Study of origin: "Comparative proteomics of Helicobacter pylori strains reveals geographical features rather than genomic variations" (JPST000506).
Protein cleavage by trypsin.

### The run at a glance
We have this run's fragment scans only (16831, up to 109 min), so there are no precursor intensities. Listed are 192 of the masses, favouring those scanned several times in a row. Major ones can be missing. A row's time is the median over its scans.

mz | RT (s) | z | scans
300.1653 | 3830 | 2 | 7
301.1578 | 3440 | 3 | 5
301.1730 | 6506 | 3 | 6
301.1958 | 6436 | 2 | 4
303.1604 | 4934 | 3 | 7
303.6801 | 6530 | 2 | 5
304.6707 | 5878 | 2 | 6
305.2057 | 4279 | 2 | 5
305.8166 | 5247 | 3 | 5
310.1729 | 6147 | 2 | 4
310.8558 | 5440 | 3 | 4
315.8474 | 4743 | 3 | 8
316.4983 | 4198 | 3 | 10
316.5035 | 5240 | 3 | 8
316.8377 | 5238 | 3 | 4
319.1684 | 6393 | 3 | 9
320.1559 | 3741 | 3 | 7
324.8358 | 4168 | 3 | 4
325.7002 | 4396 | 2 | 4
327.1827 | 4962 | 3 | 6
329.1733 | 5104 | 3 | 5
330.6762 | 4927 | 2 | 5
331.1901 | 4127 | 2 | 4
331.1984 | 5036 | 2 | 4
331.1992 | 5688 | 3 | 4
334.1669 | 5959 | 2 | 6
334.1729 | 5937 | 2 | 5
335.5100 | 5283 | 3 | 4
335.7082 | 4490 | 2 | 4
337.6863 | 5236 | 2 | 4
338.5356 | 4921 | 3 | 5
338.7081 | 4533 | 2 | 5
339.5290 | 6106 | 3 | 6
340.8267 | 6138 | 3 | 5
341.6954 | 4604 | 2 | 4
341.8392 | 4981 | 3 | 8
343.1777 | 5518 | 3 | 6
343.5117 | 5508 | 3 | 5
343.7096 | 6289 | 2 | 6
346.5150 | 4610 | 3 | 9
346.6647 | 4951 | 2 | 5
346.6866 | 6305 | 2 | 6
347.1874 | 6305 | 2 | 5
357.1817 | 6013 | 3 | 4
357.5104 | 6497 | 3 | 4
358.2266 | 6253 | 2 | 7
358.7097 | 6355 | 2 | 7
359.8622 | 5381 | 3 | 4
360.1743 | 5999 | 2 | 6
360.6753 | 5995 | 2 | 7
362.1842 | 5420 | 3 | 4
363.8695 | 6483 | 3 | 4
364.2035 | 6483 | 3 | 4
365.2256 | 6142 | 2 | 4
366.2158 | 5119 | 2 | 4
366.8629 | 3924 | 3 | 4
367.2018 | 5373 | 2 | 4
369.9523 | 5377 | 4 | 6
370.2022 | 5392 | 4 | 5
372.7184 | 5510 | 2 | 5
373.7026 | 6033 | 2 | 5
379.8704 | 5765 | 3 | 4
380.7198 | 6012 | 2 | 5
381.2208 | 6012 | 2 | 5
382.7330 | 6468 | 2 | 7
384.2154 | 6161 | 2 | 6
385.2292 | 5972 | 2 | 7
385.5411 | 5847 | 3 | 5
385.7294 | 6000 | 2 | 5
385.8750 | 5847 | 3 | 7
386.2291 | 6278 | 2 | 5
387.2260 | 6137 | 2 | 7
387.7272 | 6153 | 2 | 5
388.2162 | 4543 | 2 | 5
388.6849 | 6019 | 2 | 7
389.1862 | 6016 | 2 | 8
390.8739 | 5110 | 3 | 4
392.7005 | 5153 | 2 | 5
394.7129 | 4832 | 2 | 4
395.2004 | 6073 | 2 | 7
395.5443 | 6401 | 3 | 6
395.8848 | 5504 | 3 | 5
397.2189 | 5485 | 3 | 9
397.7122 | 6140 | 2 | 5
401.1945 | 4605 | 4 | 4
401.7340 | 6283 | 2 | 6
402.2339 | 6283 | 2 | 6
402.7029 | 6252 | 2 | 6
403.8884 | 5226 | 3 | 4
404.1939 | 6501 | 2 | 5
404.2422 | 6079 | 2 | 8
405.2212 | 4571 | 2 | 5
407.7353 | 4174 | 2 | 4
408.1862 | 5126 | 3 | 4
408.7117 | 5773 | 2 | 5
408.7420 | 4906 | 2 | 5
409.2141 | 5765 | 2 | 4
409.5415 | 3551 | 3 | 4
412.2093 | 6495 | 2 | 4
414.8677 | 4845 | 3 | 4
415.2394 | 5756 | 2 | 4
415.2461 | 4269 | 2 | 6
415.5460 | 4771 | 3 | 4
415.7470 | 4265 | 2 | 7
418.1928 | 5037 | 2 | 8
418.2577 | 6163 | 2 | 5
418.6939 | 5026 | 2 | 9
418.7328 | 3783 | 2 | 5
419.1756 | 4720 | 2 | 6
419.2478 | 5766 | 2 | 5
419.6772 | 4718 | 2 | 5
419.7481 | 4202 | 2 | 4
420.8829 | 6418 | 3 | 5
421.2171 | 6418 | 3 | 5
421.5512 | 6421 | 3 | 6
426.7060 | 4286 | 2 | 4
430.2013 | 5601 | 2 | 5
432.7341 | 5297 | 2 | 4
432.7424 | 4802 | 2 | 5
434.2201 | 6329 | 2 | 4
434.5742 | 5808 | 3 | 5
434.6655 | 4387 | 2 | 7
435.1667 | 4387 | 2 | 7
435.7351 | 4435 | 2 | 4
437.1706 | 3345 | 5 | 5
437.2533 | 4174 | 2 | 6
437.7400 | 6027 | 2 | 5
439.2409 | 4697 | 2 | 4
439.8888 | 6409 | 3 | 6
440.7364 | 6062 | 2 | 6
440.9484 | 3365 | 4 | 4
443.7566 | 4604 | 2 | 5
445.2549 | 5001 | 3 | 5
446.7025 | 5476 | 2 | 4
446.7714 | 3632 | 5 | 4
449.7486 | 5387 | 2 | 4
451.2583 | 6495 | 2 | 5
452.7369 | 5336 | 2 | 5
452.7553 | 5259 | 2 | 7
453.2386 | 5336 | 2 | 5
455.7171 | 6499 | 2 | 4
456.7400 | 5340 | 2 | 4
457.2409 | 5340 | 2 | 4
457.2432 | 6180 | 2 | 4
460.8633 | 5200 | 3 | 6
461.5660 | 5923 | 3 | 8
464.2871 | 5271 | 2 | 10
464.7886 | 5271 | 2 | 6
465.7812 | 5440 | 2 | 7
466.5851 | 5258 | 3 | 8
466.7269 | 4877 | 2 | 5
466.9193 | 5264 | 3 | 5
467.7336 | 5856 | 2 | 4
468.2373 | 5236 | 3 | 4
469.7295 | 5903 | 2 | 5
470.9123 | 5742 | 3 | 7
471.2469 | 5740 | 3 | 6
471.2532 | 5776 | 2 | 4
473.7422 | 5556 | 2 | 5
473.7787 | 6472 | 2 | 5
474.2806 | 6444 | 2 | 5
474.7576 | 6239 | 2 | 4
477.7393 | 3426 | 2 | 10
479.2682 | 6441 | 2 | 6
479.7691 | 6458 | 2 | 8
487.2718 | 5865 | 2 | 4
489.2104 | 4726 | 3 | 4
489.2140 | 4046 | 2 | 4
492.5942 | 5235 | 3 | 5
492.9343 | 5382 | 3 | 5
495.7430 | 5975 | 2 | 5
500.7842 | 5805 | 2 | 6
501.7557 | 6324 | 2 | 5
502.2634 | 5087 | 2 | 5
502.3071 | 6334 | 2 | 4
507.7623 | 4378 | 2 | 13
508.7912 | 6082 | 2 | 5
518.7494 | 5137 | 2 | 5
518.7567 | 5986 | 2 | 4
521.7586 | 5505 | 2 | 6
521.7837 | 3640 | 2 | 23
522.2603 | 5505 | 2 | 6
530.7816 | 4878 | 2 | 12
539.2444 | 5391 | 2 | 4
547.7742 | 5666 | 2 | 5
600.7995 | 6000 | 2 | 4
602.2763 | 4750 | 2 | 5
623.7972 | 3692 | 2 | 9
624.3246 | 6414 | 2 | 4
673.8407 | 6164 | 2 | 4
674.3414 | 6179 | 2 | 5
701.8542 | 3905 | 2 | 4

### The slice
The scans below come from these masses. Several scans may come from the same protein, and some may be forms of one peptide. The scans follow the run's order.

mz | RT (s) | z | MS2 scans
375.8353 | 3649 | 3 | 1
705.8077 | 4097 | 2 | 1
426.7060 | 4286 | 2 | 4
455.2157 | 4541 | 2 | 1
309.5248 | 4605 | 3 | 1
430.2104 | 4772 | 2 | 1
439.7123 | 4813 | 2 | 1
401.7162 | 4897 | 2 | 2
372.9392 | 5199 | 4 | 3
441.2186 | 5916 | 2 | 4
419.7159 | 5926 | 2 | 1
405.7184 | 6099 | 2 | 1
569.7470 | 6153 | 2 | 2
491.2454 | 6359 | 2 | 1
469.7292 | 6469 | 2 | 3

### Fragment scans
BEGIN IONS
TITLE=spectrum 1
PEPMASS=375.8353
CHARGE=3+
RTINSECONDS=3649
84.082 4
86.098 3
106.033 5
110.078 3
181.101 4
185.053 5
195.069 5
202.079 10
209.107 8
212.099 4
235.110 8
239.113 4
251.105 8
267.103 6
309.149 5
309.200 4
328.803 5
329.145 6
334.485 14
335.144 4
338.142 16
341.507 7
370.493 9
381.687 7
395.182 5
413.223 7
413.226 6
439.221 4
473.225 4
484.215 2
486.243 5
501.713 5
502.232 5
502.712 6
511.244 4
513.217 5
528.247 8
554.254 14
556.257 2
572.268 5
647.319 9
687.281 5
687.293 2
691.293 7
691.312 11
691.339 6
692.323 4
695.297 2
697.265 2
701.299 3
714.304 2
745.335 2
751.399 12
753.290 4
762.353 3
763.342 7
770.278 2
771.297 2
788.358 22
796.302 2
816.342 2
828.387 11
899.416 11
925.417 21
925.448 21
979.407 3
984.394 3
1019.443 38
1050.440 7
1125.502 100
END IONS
Fragment matches:
| m/z | ion |
|---|---|
| 439.221 | y3 |
| 554.254 | y4 |
| 691.312 | y5 |
| 788.358 | y6 |
| 209.107 | b2 |
| 338.142 | b3 |
| 572.268 | b5 |
| 687.281 | b6 |
| 979.407 | b8 |
| 899.416 | y7-H2O |
| 335.144 | b6-H2O++ |
| 1125.502 | prec |
| 84.082 | imm K-NH3 |
Sequence: AHEPHDYEK
Reliability: 95%
Protein: site-specific DNA-methyltransferase (adenine-specific) (hp1472, Q2HWD4)

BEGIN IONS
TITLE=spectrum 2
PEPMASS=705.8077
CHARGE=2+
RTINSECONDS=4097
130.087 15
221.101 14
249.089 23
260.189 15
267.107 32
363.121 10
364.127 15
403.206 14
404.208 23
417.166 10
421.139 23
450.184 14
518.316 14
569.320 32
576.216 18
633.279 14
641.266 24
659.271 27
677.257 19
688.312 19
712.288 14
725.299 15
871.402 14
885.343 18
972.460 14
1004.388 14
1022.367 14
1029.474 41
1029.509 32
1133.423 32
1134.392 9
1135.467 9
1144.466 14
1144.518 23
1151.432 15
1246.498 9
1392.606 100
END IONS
Fragment matches:
| m/z | ion |
|---|---|
| 871.402 | y7 |
| 972.460 | y8 |
| 1029.474 | y9 |
| 1144.518 | y10 |
| 267.107 | b2 |
| 677.257 | b6 |
| 1022.367 | b9 |
| 1151.432 | b10 |
| 576.216 | b10++ |
| 130.087 | y1-NH3 |
| 364.127 | b3-H2O |
| 421.139 | b4-H2O |
| 1004.388 | b9-H2O |
| 1133.423 | b10-H2O |
| 1246.498 | b11-H2O |
Sequence: EHDGTHSEEELK
Reliability: 99%
Protein: HlyC/CorC family transporter (EC574_05195, A0A221J920)

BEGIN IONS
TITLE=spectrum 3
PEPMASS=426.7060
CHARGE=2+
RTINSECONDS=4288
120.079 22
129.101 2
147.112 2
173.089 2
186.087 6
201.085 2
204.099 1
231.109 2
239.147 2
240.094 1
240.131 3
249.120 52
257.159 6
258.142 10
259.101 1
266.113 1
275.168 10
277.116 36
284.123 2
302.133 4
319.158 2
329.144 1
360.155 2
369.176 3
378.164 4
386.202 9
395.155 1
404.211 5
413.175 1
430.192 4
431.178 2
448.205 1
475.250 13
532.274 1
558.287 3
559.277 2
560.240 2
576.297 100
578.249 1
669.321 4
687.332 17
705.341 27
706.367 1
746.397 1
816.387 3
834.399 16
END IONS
Fragment matches:
| m/z | ion |
|---|---|
| 147.112 | y1 |
| 275.168 | y2 |
| 404.211 | y3 |
| 475.250 | y4 |
| 576.297 | y5 |
| 705.341 | y6 |
| 277.116 | b2 |
| 378.164 | b3 |
| 578.249 | b5 |
| 129.101 | y1-H2O |
| 257.159 | y2-H2O |
| 258.142 | y2-NH3 |
| 386.202 | y3-H2O |
| 558.287 | y5-H2O |
| 559.277 | y5-NH3 |
| 687.332 | y6-H2O |
| 360.155 | b3-H2O |
| 560.240 | b5-H2O |
| 249.120 | a2 |
| 201.085 | int. AE |
| 284.123 | int. ETA-H2O |
| 302.133 | int. ETA |
| 329.144 | int. AEQ |
| 430.192 | int. TAEQ |
| 431.178 | int. ETAE |
| 120.079 | imm F |
Sequence: FETAEQK
Reliability: 99%
Protein: DNA-binding protein HU (EGW01_05650, A0A2T6W2C3)

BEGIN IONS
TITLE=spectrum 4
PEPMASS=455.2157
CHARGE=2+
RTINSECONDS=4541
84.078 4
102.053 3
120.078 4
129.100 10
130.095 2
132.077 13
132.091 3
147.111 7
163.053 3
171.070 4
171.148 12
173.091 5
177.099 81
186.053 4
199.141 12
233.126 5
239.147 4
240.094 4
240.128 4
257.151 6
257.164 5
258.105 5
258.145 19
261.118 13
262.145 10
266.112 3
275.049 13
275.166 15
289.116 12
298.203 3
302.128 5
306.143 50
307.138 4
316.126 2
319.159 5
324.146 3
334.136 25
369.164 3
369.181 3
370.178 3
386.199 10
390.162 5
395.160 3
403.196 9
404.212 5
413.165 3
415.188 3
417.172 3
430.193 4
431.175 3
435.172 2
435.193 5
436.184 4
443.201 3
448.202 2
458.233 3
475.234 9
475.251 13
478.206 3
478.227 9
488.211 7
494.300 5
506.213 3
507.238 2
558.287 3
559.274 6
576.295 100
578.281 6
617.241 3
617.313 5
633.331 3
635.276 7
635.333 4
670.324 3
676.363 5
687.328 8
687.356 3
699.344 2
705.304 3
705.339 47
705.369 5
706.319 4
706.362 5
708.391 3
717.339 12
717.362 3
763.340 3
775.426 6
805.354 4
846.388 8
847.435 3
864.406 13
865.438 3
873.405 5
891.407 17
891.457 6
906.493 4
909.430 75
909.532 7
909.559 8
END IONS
Relative to scan 3, this peptide measures about 57.02 Da heavier. Recurring here: scan 3's y1, y3, y4, y5 and y6. Shifted by that mass: scan 3's b2 to 334.136, b3 to 435.193, b5 to 635.276.
Fragment matches:
| m/z | ion |
|---|---|
| 147.111 | y1 |
| 404.212 | y3 |
| 475.251 | y4 |
| 576.295 | y5 |
| 705.339 | y6 |
| 334.136 | b2 |
| 435.193 | b3 |
| 635.276 | b5 |
| 763.340 | b6 |
| 129.100 | y1-H2O |
| 258.145 | y2-NH3 |
| 386.199 | y3-H2O |
| 458.233 | y4-NH3 |
| 558.287 | y5-H2O |
| 559.274 | y5-NH3 |
| 687.328 | y6-H2O |
| 316.126 | b2-H2O |
| 417.172 | b3-H2O |
| 488.211 | b4-H2O |
| 177.099 | a1 |
| 306.143 | a2 |
| 909.430 | prec |
| 173.091 | int. TA |
| 258.105 | int. EQ |
| 430.193 | int. TAEQ |
| 431.175 | int. ETAE |
| 120.078 | imm F |
Sequence: [+57.0215]-FETAEQK
Reliability: 85%
Protein: DNA-binding protein HU (EGW01_05650, A0A2T6W2C3)

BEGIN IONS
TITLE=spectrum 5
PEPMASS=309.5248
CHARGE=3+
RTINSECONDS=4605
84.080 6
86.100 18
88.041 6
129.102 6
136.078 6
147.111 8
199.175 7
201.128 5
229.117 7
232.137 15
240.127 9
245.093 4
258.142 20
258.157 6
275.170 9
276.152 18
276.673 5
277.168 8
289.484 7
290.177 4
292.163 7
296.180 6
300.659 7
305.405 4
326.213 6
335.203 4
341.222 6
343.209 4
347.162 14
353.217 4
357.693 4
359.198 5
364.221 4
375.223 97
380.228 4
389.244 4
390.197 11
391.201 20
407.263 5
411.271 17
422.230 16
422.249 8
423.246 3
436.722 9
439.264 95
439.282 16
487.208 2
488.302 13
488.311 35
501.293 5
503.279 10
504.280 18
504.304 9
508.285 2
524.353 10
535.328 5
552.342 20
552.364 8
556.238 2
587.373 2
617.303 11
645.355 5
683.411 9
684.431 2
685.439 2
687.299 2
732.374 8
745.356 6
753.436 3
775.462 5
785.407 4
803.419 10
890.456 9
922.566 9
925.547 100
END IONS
Fragment matches:
| m/z | ion |
|---|---|
| 147.111 | y1 |
| 276.152 | y2 |
| 375.223 | y3 |
| 488.311 | y4 |
| 587.373 | y5 |
| 684.431 | y6 |
| 439.264 | b4 |
| 552.342 | b5 |
| 276.673 | b5++ |
| 326.213 | b6++ |
| 129.102 | y1-H2O |
| 258.142 | y2-H2O |
| 422.230 | b4-NH3 |
| 535.328 | b5-NH3 |
| 411.271 | a4 |
| 524.353 | a5 |
| 84.080 | imm K-NH3 |
Sequence: NKPVLVEK
Reliability: 99%
Protein: Sporulation protein (BB451_05800, A0AB73QMQ2)

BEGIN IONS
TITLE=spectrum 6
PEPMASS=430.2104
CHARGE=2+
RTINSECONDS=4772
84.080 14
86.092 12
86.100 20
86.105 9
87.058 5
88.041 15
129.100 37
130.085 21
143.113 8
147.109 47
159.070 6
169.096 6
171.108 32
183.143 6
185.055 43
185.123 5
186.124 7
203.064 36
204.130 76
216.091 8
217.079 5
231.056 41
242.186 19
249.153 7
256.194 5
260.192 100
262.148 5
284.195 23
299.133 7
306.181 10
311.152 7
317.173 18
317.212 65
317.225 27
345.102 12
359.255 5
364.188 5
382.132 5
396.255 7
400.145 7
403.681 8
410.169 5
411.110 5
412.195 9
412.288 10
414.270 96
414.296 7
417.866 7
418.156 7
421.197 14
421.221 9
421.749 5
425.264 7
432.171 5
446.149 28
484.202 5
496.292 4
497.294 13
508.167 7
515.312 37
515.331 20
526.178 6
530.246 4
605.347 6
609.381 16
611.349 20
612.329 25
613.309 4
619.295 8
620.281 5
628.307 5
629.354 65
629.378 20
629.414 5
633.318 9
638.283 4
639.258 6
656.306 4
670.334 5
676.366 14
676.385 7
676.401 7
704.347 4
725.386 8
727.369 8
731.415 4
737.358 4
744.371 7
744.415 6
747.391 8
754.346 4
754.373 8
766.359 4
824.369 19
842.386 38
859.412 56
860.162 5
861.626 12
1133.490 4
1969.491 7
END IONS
Fragment matches:
| m/z | ion |
|---|---|
| 147.109 | y1 |
| 204.130 | y2 |
| 317.212 | y3 |
| 414.270 | y4 |
| 515.312 | y5 |
| 629.354 | y6 |
| 744.371 | y7 |
| 231.056 | b2 |
| 345.102 | b3 |
| 446.149 | b4 |
| 129.100 | y1-H2O |
| 130.085 | y1-NH3 |
| 396.255 | y4-H2O |
| 497.294 | y5-H2O |
| 249.153 | y5-H2O++ |
| 611.349 | y6-H2O |
| 612.329 | y6-NH3 |
| 306.181 | y6-H2O++ |
| 727.369 | y7-NH3 |
| 364.188 | y7-NH3++ |
| 526.178 | b5-NH3 |
| 638.283 | b6-H2O |
| 639.258 | b6-NH3 |
| 88.041 | a1 |
| 203.064 | a2 |
| 421.197 | prec-H2O++ |
| 859.412 | prec |
| 84.080 | imm K-NH3 |
Sequence: DDNTPIGK
Reliability: 98%
Protein: Penicillin binding protein (pbp1, A9ZLW8)

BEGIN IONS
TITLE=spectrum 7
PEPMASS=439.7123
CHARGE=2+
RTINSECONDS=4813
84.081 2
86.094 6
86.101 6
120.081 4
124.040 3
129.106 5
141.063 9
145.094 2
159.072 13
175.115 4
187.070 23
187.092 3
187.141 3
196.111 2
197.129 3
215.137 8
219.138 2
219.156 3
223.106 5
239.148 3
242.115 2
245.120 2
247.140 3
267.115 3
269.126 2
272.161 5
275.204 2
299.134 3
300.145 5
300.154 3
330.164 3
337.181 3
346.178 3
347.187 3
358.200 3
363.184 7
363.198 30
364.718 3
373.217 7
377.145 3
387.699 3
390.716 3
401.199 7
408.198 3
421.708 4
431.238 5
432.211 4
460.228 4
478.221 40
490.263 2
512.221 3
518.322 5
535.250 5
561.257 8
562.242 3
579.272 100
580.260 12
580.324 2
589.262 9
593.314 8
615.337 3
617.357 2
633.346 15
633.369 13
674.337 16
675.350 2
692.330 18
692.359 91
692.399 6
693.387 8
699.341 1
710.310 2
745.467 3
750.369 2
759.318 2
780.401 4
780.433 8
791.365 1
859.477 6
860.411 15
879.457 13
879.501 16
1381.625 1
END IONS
Fragment matches:
| m/z | ion |
|---|---|
| 363.198 | y3 |
| 478.221 | y4 |
| 579.272 | y5 |
| 692.359 | y6 |
| 187.070 | b2 |
| 300.154 | b3 |
| 401.199 | b4 |
| 245.120 | y2-NH3 |
| 346.178 | y3-NH3 |
| 561.257 | y5-H2O |
| 562.242 | y5-NH3 |
| 674.337 | y6-H2O |
| 272.161 | a3 |
| 197.129 | int. LT-H2O |
| 215.137 | int. LT |
| 330.164 | int. LTD |
| 86.094 | imm L/I |
Sequence: GELTDTSR
Reliability: 35%
Runners-up: GEITDTSR (35%)
The sequence fits with Ile and with Leu.
Protein: site-specific DNA-methyltransferase (adenine-specific) (hp1472, Q2HWD4), if the peptide is right

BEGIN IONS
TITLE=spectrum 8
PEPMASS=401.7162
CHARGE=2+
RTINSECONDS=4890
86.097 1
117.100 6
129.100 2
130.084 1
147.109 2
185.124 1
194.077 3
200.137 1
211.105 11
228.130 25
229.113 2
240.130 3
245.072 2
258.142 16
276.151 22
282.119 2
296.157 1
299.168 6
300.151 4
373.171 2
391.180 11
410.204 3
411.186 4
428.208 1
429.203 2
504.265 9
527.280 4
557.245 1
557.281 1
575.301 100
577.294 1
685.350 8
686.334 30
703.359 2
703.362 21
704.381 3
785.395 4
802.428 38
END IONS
Fragment matches:
| m/z | ion |
|---|---|
| 276.151 | y2 |
| 391.180 | y3 |
| 504.265 | y4 |
| 575.301 | y5 |
| 703.362 | y6 |
| 228.130 | b2 |
| 299.168 | b3 |
| 527.280 | b5 |
| 130.084 | y1-NH3 |
| 258.142 | y2-H2O |
| 373.171 | y3-H2O |
| 557.281 | y5-H2O |
| 685.350 | y6-H2O |
| 686.334 | y6-NH3 |
| 211.105 | b2-NH3 |
| 200.137 | a2 |
| 802.428 | prec |
| 300.151 | int. ALD |
| 428.208 | int. QALD |
| 86.097 | imm L/I |
Sequence: VQALDEK
Reliability: 99%
Protein: Neuraminyllactose-binding hemagglutinin (hpaA, Q48254)

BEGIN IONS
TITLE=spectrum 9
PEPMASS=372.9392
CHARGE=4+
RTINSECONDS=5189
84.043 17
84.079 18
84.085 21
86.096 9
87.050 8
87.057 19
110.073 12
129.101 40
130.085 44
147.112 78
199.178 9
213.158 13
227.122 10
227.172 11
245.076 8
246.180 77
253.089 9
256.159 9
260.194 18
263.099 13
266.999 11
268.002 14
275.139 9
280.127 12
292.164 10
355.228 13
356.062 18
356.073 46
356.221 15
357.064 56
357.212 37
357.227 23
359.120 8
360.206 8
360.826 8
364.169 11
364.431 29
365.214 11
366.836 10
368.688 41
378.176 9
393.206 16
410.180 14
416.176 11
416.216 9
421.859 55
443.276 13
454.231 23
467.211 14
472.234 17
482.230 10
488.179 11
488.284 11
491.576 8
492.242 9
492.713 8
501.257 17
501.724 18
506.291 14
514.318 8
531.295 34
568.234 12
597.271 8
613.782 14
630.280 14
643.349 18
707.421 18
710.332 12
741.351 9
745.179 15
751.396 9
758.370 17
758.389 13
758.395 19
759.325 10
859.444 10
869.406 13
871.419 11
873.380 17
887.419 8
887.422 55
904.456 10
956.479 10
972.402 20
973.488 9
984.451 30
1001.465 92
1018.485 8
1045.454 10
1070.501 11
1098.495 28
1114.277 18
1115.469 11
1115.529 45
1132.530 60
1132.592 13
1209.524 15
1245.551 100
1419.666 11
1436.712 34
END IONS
Fragment matches:
| m/z | ion |
|---|---|
| 147.112 | y1 |
| 246.180 | y2 |
| 488.284 | y4 |
| 292.164 | b2 |
| 393.206 | b3 |
| 506.291 | b4 |
| 643.349 | b5 |
| 758.389 | b6 |
| 887.422 | b7 |
| 1001.465 | b8 |
| 1115.529 | b9 |
| 129.101 | y1-H2O |
| 130.085 | y1-NH3 |
| 357.212 | y3-NH3 |
| 275.139 | b2-NH3 |
| 741.351 | b6-NH3 |
| 869.406 | b7-H2O |
| 984.451 | b8-NH3 |
| 492.242 | b8-H2O++ |
| 492.713 | b8-NH3++ |
| 1098.495 | b9-NH3 |
| 613.782 | b10-NH3++ |
| 365.214 | a3 |
| 368.688 | prec-NH3++++ |
| 359.120 | int. DEN |
| 84.043 | imm E-H2O |
| 86.096 | imm L/I |
| 110.073 | imm H |
Sequence: KYTIHDENNQVK
Reliability: 95%
Runners-up: KYTIHDQDNQVK (5%)
More than one peptide fits the precursor and some of the fragments.
Protein: Small ribosomal subunit protein uS17 (rpsQ, P66449)

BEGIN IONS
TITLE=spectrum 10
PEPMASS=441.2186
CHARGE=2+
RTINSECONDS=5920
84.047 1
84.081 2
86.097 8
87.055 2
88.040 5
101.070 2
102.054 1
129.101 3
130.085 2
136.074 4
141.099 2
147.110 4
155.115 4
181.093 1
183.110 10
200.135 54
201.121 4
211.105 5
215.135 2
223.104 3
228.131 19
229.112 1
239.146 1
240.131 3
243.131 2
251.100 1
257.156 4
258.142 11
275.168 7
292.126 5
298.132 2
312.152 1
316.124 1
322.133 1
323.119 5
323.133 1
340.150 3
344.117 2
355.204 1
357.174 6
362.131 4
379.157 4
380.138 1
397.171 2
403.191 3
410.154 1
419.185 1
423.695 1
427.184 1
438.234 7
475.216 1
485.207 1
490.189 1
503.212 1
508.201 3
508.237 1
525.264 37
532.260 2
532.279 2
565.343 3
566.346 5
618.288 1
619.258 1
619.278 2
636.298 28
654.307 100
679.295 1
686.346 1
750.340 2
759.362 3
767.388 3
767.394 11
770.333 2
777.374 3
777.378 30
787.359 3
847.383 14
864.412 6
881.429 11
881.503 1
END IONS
Fragment matches:
| m/z | ion |
|---|---|
| 275.168 | y2 |
| 438.234 | y3 |
| 525.264 | y4 |
| 654.307 | y5 |
| 767.394 | y6 |
| 228.131 | b2 |
| 357.174 | b3 |
| 129.101 | y1-H2O |
| 130.085 | y1-NH3 |
| 258.142 | y2-NH3 |
| 508.237 | y4-NH3 |
| 636.298 | y5-H2O |
| 211.105 | b2-NH3 |
| 340.150 | b3-NH3 |
| 427.184 | b4-NH3 |
| 87.055 | a1 |
| 881.429 | prec |
| 243.131 | int. LE |
| 251.100 | int. SY |
| 292.126 | int. YQ |
| 379.157 | int. SYQ |
| 508.201 | int. ESYQ |
| 84.081 | imm K-NH3 |
| 86.097 | imm L/I |
| 101.070 | imm Q |
| 102.054 | imm E |
| 136.074 | imm Y |
Sequence: NLESYQK
Reliability: 99%
Protein: Neuraminyllactose-binding hemagglutinin (hpaA, Q48254)

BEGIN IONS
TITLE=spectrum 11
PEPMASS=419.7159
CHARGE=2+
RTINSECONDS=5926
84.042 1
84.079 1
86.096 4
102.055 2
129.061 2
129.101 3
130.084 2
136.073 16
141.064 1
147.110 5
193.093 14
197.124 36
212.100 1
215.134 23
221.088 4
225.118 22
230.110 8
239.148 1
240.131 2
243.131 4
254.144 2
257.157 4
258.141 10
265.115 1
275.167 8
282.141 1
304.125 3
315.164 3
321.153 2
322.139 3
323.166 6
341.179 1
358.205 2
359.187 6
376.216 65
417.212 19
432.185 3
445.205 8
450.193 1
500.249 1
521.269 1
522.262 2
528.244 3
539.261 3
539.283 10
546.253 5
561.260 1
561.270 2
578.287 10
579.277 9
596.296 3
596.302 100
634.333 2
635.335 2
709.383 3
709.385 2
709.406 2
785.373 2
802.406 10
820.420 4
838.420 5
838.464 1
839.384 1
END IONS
Fragment matches:
| m/z | ion |
|---|---|
| 147.110 | y1 |
| 275.167 | y2 |
| 376.216 | y3 |
| 539.283 | y4 |
| 596.302 | y5 |
| 709.385 | y6 |
| 243.131 | b2 |
| 129.101 | y1-H2O |
| 130.084 | y1-NH3 |
| 257.157 | y2-H2O |
| 258.141 | y2-NH3 |
| 358.205 | y3-H2O |
| 359.187 | y3-NH3 |
| 521.269 | y4-H2O |
| 522.262 | y4-NH3 |
| 578.287 | y5-H2O |
| 579.277 | y5-NH3 |
| 225.118 | b2-H2O |
| 282.141 | b3-H2O |
| 445.205 | b4-H2O |
| 546.253 | b5-H2O |
| 102.055 | a1 |
| 215.134 | a2 |
| 838.420 | prec |
| 212.100 | int. TQ-H2O |
| 230.110 | int. TQ |
| 265.115 | int. YT |
| 304.125 | int. GYT-H2O |
| 322.139 | int. GYT |
| 450.193 | int. GYTQ |
| 84.079 | imm K-NH3 |
| 86.096 | imm L/I |
| 136.073 | imm Y |
Sequence: ELGYTQK
Reliability: 99%
Protein: DNA ligase (ligA, A0A7K1P1I3)

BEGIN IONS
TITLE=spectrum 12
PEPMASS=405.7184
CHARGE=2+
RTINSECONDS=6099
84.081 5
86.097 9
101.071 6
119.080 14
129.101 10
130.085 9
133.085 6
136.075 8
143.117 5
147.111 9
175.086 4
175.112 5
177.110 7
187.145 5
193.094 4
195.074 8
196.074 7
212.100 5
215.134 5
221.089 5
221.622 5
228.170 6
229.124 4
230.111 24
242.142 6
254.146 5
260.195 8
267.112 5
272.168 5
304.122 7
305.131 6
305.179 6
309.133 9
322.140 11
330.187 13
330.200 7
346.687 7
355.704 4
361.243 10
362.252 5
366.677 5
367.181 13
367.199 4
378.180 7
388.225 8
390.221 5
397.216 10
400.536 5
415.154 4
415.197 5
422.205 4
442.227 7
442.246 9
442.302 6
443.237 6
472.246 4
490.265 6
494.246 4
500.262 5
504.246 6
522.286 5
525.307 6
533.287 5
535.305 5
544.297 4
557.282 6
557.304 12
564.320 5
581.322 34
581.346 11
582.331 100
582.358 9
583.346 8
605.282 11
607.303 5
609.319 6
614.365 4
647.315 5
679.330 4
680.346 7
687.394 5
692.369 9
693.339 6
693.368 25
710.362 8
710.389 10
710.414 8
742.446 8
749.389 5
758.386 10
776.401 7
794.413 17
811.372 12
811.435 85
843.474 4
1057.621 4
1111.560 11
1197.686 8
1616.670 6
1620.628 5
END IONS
Fragment matches:
| m/z | ion |
|---|---|
| 147.111 | y1 |
| 260.195 | y2 |
| 361.243 | y3 |
| 581.322 | y5 |
| 230.111 | b2 |
| 129.101 | y1-H2O |
| 130.085 | y1-NH3 |
| 212.100 | b2-H2O |
| 84.081 | imm K-NH3 |
| 86.097 | imm L/I |
| 101.071 | imm Q |
| 136.075 | imm Y |
Sequence: TQGYTIK
Reliability: 85%
Protein: Penicillin binding protein (pbp1, A9ZLW8)

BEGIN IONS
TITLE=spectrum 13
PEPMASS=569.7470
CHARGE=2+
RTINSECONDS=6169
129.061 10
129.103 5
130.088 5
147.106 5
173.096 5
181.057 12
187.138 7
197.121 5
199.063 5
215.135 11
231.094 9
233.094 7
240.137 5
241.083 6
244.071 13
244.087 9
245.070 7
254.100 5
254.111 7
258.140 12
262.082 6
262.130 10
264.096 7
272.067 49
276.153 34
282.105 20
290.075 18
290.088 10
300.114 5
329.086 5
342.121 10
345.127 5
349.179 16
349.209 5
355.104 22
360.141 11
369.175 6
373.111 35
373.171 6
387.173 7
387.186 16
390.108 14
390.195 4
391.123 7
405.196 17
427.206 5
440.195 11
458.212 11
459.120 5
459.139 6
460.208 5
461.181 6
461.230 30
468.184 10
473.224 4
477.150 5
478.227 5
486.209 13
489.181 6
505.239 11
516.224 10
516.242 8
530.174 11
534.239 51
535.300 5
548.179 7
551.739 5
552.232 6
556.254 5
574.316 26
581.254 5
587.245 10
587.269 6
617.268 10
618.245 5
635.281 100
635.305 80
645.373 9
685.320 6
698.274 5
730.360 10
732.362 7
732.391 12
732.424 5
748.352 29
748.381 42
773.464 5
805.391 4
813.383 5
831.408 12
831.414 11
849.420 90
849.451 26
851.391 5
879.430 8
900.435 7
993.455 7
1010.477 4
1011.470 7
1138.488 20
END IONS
Fragment matches:
| m/z | ion |
|---|---|
| 276.153 | y2 |
| 405.196 | y3 |
| 534.239 | y4 |
| 635.281 | y5 |
| 748.381 | y6 |
| 849.420 | y7 |
| 290.075 | b2 |
| 391.123 | b3 |
| 130.088 | y1-NH3 |
| 258.140 | y2-H2O |
| 387.186 | y3-H2O |
| 516.224 | y4-H2O |
| 617.268 | y5-H2O |
| 618.245 | y5-NH3 |
| 730.360 | y6-H2O |
| 831.408 | y7-H2O |
| 272.067 | b2-H2O |
| 373.111 | b3-H2O |
| 486.209 | b4-H2O |
| 587.245 | b5-H2O |
| 262.082 | a2 |
| 1138.488 | prec |
| 473.224 | int. LTEE |
| 489.181 | int. TEEE |
Sequence: EC[+57.0215]TLTEEEK
Reliability: 99%
Protein: site-specific DNA-methyltransferase (adenine-specific) (hp1472, Q2HWD4)

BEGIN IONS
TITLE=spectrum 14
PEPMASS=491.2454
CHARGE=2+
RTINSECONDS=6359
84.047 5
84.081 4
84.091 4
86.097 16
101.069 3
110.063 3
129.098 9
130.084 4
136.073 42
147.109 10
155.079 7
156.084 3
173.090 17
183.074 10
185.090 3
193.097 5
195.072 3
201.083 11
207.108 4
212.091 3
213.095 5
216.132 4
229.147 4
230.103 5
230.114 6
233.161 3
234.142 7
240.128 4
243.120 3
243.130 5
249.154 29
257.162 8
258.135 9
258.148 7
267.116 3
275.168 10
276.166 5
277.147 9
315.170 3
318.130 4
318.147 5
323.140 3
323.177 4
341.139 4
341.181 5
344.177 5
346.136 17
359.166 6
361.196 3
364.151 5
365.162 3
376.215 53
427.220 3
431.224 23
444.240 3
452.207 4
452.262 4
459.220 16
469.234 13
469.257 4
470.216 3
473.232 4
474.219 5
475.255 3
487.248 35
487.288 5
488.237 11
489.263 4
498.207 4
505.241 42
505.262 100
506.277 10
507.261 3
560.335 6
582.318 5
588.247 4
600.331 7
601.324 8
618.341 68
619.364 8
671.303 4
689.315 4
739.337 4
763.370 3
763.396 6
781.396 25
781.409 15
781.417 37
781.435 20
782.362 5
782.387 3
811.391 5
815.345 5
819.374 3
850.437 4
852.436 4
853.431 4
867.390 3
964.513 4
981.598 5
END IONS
Fragment matches:
| m/z | ion |
|---|---|
| 275.168 | y2 |
| 376.215 | y3 |
| 505.262 | y4 |
| 618.341 | y5 |
| 781.409 | y6 |
| 852.436 | y7 |
| 201.083 | b2 |
| 364.151 | b3 |
| 130.084 | y1-NH3 |
| 258.148 | y2-NH3 |
| 487.248 | y4-H2O |
| 488.237 | y4-NH3 |
| 600.331 | y5-H2O |
| 601.324 | y5-NH3 |
| 763.396 | y6-H2O |
| 183.074 | b2-H2O |
| 346.136 | b3-H2O |
| 459.220 | b4-H2O |
| 689.315 | b6-H2O |
| 173.090 | a2 |
| 243.130 | int. IE |
| 344.177 | int. IET |
| 84.081 | imm K-NH3 |
| 86.097 | imm L/I |
| 101.069 | imm Q |
| 136.073 | imm Y |
Sequence: EAYIETQK
Reliability: 99%
Protein: Outer membrane protein HefD (BB413_06290, A0A2A6XFN1)

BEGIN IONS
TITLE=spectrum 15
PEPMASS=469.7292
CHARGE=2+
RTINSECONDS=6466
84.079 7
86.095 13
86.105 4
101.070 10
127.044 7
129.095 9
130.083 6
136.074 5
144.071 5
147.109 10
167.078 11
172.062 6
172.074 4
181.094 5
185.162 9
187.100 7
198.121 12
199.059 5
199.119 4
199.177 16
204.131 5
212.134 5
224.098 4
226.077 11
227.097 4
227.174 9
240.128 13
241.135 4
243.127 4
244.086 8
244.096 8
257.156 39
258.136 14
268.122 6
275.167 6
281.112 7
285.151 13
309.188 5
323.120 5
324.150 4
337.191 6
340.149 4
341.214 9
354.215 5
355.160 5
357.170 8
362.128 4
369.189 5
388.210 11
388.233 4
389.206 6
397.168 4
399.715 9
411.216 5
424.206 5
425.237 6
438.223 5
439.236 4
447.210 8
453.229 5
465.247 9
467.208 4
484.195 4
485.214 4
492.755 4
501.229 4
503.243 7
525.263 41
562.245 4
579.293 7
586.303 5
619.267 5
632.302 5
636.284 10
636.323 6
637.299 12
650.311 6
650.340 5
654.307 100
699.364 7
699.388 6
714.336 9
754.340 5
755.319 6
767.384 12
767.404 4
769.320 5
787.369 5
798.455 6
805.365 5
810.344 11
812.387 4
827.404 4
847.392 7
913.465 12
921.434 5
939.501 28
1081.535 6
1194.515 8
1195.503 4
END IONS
Compared with scan 10, this peptide measures about 57.02 Da heavier. Shared peaks include scan 10's y2, y4, y5 and y6. Shifted by that mass: scan 10's b2 to 285.151.
Fragment matches:
| m/z | ion |
|---|---|
| 147.109 | y1 |
| 275.167 | y2 |
| 525.263 | y4 |
| 654.307 | y5 |
| 767.384 | y6 |
| 172.074 | b1 |
| 285.151 | b2 |
| 501.229 | b4 |
| 130.083 | y1-NH3 |
| 636.284 | y5-H2O |
| 397.168 | b3-NH3 |
| 484.195 | b4-NH3 |
| 257.156 | a2 |
| 84.079 | imm K-NH3 |
| 86.095 | imm L/I |
| 101.070 | imm Q |
| 136.074 | imm Y |
Sequence: [+57.0215]-NLESYQK
Reliability: 80%
Protein: Neuraminyllactose-binding hemagglutinin (hpaA, Q48254), if the peptide is right

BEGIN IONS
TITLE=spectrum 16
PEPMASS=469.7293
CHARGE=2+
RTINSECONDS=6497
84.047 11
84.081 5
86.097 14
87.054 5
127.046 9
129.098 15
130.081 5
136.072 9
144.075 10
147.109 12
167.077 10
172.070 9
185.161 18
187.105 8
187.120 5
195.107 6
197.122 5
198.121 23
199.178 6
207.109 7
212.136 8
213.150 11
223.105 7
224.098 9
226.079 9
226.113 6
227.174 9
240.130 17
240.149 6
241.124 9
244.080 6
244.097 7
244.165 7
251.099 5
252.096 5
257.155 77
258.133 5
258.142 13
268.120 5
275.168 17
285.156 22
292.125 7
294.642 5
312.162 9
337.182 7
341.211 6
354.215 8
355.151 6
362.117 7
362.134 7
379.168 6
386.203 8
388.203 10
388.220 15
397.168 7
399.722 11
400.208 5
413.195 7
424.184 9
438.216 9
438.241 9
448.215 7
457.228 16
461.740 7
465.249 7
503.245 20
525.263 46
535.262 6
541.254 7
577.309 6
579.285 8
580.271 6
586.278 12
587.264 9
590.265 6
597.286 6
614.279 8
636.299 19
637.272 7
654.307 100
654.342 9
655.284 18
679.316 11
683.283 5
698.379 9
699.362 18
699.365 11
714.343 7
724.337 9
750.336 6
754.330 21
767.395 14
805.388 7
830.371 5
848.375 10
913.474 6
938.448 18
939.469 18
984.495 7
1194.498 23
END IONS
Against scan 10, this peptide measures about 57.02 Da heavier. The peaks in common include that scan's y2, y3, y4, y5 and y6. Moved by the same mass: that scan's b2 to 285.156.
Fragment matches:
| m/z | ion |
|---|---|
| 275.168 | y2 |
| 438.241 | y3 |
| 525.263 | y4 |
| 654.307 | y5 |
| 767.395 | y6 |
| 172.070 | b1 |
| 285.156 | b2 |
| 258.142 | y2-NH3 |
| 636.299 | y5-H2O |
| 637.272 | y5-NH3 |
| 397.168 | b3-NH3 |
| 144.075 | a1 |
| 386.203 | a3 |
| 938.448 | prec |
| 84.081 | imm K-NH3 |
| 86.097 | imm L/I |
| 87.054 | imm N |
Sequence: [+57.0215]-NLESYQK
Reliability: 85%
Protein: Neuraminyllactose-binding hemagglutinin (hpaA, Q48254)

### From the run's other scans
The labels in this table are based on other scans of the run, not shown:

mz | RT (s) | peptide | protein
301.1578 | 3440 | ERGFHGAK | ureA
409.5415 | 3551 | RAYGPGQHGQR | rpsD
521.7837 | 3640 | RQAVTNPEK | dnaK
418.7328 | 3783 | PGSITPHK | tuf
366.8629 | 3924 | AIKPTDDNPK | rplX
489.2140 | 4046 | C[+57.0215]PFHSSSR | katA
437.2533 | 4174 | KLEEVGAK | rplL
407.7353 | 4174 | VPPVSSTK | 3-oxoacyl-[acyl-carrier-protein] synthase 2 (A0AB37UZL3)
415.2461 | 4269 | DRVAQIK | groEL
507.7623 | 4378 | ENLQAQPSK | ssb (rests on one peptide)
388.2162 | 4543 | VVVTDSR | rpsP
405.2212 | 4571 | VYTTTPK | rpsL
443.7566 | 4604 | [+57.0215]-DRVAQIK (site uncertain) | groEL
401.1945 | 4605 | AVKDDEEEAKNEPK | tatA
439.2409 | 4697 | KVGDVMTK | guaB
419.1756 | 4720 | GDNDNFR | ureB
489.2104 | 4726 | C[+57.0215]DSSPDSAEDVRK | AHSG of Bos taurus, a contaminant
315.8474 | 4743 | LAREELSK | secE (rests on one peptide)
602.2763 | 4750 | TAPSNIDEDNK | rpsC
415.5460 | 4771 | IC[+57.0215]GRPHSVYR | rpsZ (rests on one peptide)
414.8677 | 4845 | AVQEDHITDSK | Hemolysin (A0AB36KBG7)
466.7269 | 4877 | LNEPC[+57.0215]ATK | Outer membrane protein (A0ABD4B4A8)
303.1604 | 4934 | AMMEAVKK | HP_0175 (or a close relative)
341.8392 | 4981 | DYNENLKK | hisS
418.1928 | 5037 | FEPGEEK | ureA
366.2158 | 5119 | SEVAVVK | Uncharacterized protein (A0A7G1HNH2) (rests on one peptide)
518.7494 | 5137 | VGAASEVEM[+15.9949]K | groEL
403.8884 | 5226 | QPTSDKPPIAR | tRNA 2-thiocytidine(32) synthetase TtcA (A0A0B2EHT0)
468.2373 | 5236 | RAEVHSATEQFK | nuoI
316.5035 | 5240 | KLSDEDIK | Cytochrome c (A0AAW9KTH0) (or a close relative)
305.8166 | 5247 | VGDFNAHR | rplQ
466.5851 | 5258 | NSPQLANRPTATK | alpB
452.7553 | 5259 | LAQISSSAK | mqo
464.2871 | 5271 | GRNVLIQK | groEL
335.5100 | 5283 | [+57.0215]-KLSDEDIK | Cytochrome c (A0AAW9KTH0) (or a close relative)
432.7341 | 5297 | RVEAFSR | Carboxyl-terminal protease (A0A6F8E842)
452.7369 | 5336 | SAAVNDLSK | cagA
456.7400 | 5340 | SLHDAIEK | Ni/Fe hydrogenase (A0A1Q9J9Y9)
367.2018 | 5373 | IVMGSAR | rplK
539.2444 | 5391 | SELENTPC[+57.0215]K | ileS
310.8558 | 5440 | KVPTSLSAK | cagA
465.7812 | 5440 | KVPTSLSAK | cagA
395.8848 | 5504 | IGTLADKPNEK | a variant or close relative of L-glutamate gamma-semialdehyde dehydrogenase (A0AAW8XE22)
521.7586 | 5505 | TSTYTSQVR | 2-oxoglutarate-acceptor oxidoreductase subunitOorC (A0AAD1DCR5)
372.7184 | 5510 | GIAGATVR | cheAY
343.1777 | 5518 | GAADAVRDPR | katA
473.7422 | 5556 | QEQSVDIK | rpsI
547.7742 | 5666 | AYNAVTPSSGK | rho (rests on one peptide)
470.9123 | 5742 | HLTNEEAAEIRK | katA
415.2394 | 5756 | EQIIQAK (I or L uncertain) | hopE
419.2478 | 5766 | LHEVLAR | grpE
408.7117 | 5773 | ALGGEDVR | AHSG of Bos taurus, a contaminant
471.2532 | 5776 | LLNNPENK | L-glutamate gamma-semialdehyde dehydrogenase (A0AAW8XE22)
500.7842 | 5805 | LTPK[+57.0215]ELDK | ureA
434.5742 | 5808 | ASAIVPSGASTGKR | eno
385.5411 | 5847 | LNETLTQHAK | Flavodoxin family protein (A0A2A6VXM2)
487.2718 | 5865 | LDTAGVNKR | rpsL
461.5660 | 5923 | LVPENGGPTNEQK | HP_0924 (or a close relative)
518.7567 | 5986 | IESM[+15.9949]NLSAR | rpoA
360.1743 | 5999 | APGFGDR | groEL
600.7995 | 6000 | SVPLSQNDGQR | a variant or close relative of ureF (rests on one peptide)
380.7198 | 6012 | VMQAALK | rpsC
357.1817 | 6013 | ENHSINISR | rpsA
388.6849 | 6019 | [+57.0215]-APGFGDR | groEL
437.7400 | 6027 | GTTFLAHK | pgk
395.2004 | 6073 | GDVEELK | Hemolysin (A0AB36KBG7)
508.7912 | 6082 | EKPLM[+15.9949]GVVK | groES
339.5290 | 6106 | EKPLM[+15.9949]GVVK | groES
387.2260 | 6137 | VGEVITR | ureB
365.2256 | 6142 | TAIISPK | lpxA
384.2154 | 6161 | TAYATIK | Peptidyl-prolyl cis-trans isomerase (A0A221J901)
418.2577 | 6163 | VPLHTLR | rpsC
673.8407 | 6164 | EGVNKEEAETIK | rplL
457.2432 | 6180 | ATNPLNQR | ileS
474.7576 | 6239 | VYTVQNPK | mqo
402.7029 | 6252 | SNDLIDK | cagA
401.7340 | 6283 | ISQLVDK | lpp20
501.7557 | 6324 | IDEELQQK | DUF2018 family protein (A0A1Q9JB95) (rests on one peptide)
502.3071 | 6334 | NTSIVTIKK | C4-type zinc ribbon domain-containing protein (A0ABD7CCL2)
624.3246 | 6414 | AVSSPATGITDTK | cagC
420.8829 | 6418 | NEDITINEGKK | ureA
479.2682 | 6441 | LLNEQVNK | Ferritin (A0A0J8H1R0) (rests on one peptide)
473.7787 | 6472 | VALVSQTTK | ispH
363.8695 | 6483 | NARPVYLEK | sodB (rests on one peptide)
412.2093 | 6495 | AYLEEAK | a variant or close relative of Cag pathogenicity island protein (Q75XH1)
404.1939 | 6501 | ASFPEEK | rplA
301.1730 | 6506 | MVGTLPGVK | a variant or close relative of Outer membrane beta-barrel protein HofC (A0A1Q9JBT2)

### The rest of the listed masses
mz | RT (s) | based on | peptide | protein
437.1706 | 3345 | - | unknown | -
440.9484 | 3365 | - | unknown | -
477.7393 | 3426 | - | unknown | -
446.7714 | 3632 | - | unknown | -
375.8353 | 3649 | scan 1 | AHEPHDYEK | site-specific DNA-methyltransferase (adenine-specific) (Q2HWD4)
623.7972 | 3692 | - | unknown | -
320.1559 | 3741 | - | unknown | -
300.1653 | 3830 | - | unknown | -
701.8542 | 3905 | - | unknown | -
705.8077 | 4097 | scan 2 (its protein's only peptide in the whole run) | EHDGTHSEEELK | HlyC/CorC family transporter (A0A221J920) (rests on one peptide)
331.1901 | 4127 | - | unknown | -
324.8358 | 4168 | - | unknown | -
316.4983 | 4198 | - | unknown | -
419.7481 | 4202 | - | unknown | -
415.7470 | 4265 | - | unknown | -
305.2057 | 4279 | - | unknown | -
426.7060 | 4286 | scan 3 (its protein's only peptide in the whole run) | FETAEQK | DNA-binding protein HU (A0A2T6W2C3) (rests on one peptide)
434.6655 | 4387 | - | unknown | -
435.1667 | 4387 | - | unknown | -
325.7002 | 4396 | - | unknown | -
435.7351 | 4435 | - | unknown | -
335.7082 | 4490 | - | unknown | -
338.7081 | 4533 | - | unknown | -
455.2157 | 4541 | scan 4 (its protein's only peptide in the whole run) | [+57.0215]-FETAEQK | DNA-binding protein HU (A0A2T6W2C3) (rests on one peptide)
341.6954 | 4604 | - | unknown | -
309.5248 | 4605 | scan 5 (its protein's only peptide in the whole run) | NKPVLVEK | Sporulation protein (A0AB73QMQ2) (rests on one peptide)
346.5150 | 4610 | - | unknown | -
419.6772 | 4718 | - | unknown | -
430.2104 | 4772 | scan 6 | DDNTPIGK | pbp1
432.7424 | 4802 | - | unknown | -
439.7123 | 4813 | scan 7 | GELTDTSR (only a guess) | site-specific DNA-methyltransferase (adenine-specific) (Q2HWD4), if the peptide is right
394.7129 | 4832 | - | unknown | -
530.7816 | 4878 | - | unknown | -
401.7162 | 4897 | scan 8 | VQALDEK | hpaA
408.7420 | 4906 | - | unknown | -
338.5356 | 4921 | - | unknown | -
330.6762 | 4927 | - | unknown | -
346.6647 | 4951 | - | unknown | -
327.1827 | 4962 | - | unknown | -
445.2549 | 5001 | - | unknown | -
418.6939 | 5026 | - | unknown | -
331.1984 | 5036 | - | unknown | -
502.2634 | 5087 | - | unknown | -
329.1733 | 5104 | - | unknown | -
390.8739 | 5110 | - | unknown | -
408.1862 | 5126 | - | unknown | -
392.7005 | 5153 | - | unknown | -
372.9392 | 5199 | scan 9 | KYTIHDENNQVK | rpsQ
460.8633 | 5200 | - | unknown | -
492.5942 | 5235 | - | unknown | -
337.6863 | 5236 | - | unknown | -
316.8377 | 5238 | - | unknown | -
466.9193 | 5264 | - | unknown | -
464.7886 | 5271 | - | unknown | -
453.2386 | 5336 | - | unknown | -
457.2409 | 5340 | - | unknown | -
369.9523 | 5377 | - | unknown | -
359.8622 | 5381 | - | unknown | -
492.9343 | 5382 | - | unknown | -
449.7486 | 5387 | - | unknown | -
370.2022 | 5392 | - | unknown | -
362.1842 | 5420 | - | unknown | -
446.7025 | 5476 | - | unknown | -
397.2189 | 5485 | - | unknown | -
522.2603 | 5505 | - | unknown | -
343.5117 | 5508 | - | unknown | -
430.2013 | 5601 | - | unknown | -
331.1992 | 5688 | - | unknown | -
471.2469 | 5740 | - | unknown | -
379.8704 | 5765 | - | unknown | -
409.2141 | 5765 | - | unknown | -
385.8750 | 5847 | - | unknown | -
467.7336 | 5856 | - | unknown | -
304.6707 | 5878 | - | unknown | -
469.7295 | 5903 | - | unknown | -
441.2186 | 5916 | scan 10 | NLESYQK | hpaA
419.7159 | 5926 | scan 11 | ELGYTQK | ligA
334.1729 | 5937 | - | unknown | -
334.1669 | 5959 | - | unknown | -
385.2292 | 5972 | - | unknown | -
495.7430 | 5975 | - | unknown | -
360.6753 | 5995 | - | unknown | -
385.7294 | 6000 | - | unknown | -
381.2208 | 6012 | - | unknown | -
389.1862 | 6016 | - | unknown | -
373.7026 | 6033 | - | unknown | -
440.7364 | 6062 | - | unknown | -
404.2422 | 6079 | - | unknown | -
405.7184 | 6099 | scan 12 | TQGYTIK | pbp1
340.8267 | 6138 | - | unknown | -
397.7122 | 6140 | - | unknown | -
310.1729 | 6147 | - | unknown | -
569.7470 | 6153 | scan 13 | EC[+57.0215]TLTEEEK | site-specific DNA-methyltransferase (adenine-specific) (Q2HWD4)
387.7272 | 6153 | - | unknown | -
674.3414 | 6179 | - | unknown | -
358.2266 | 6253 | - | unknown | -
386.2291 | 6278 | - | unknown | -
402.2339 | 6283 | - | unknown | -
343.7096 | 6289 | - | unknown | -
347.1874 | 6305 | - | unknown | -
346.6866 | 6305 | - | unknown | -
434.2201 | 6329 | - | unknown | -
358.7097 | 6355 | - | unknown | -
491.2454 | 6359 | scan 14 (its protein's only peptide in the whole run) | EAYIETQK | Outer membrane protein HefD (A0A2A6XFN1) (rests on one peptide)
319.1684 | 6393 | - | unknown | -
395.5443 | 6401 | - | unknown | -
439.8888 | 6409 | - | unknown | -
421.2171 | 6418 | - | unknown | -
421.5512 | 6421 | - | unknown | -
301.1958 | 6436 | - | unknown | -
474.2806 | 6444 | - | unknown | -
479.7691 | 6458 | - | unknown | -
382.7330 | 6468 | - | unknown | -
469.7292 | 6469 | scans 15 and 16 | [+57.0215]-NLESYQK | hpaA
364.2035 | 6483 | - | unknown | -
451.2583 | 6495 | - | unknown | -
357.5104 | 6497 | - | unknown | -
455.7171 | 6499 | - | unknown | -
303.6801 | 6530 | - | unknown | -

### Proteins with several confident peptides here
- Scans 1 and 13: 2 peptides of site-specific DNA-methyltransferase (adenine-specific) (hp1472, Q2HWD4). These scans cover residues 179-187 and 558-566 of its 679 residues. Scan 7 may belong here too.
- Scans 6 and 12: 2 peptides of Penicillin binding protein (pbp1, A9ZLW8). These scans cover residues 279-285 and 583-590 of its 660 residues.
- Scans 8, 10 and 16: 2 peptides of Neuraminyllactose-binding hemagglutinin (hpaA, Q48254). These scans cover residues 51-57 and 243-249 of its 260 residues. Scan 15 may belong here too.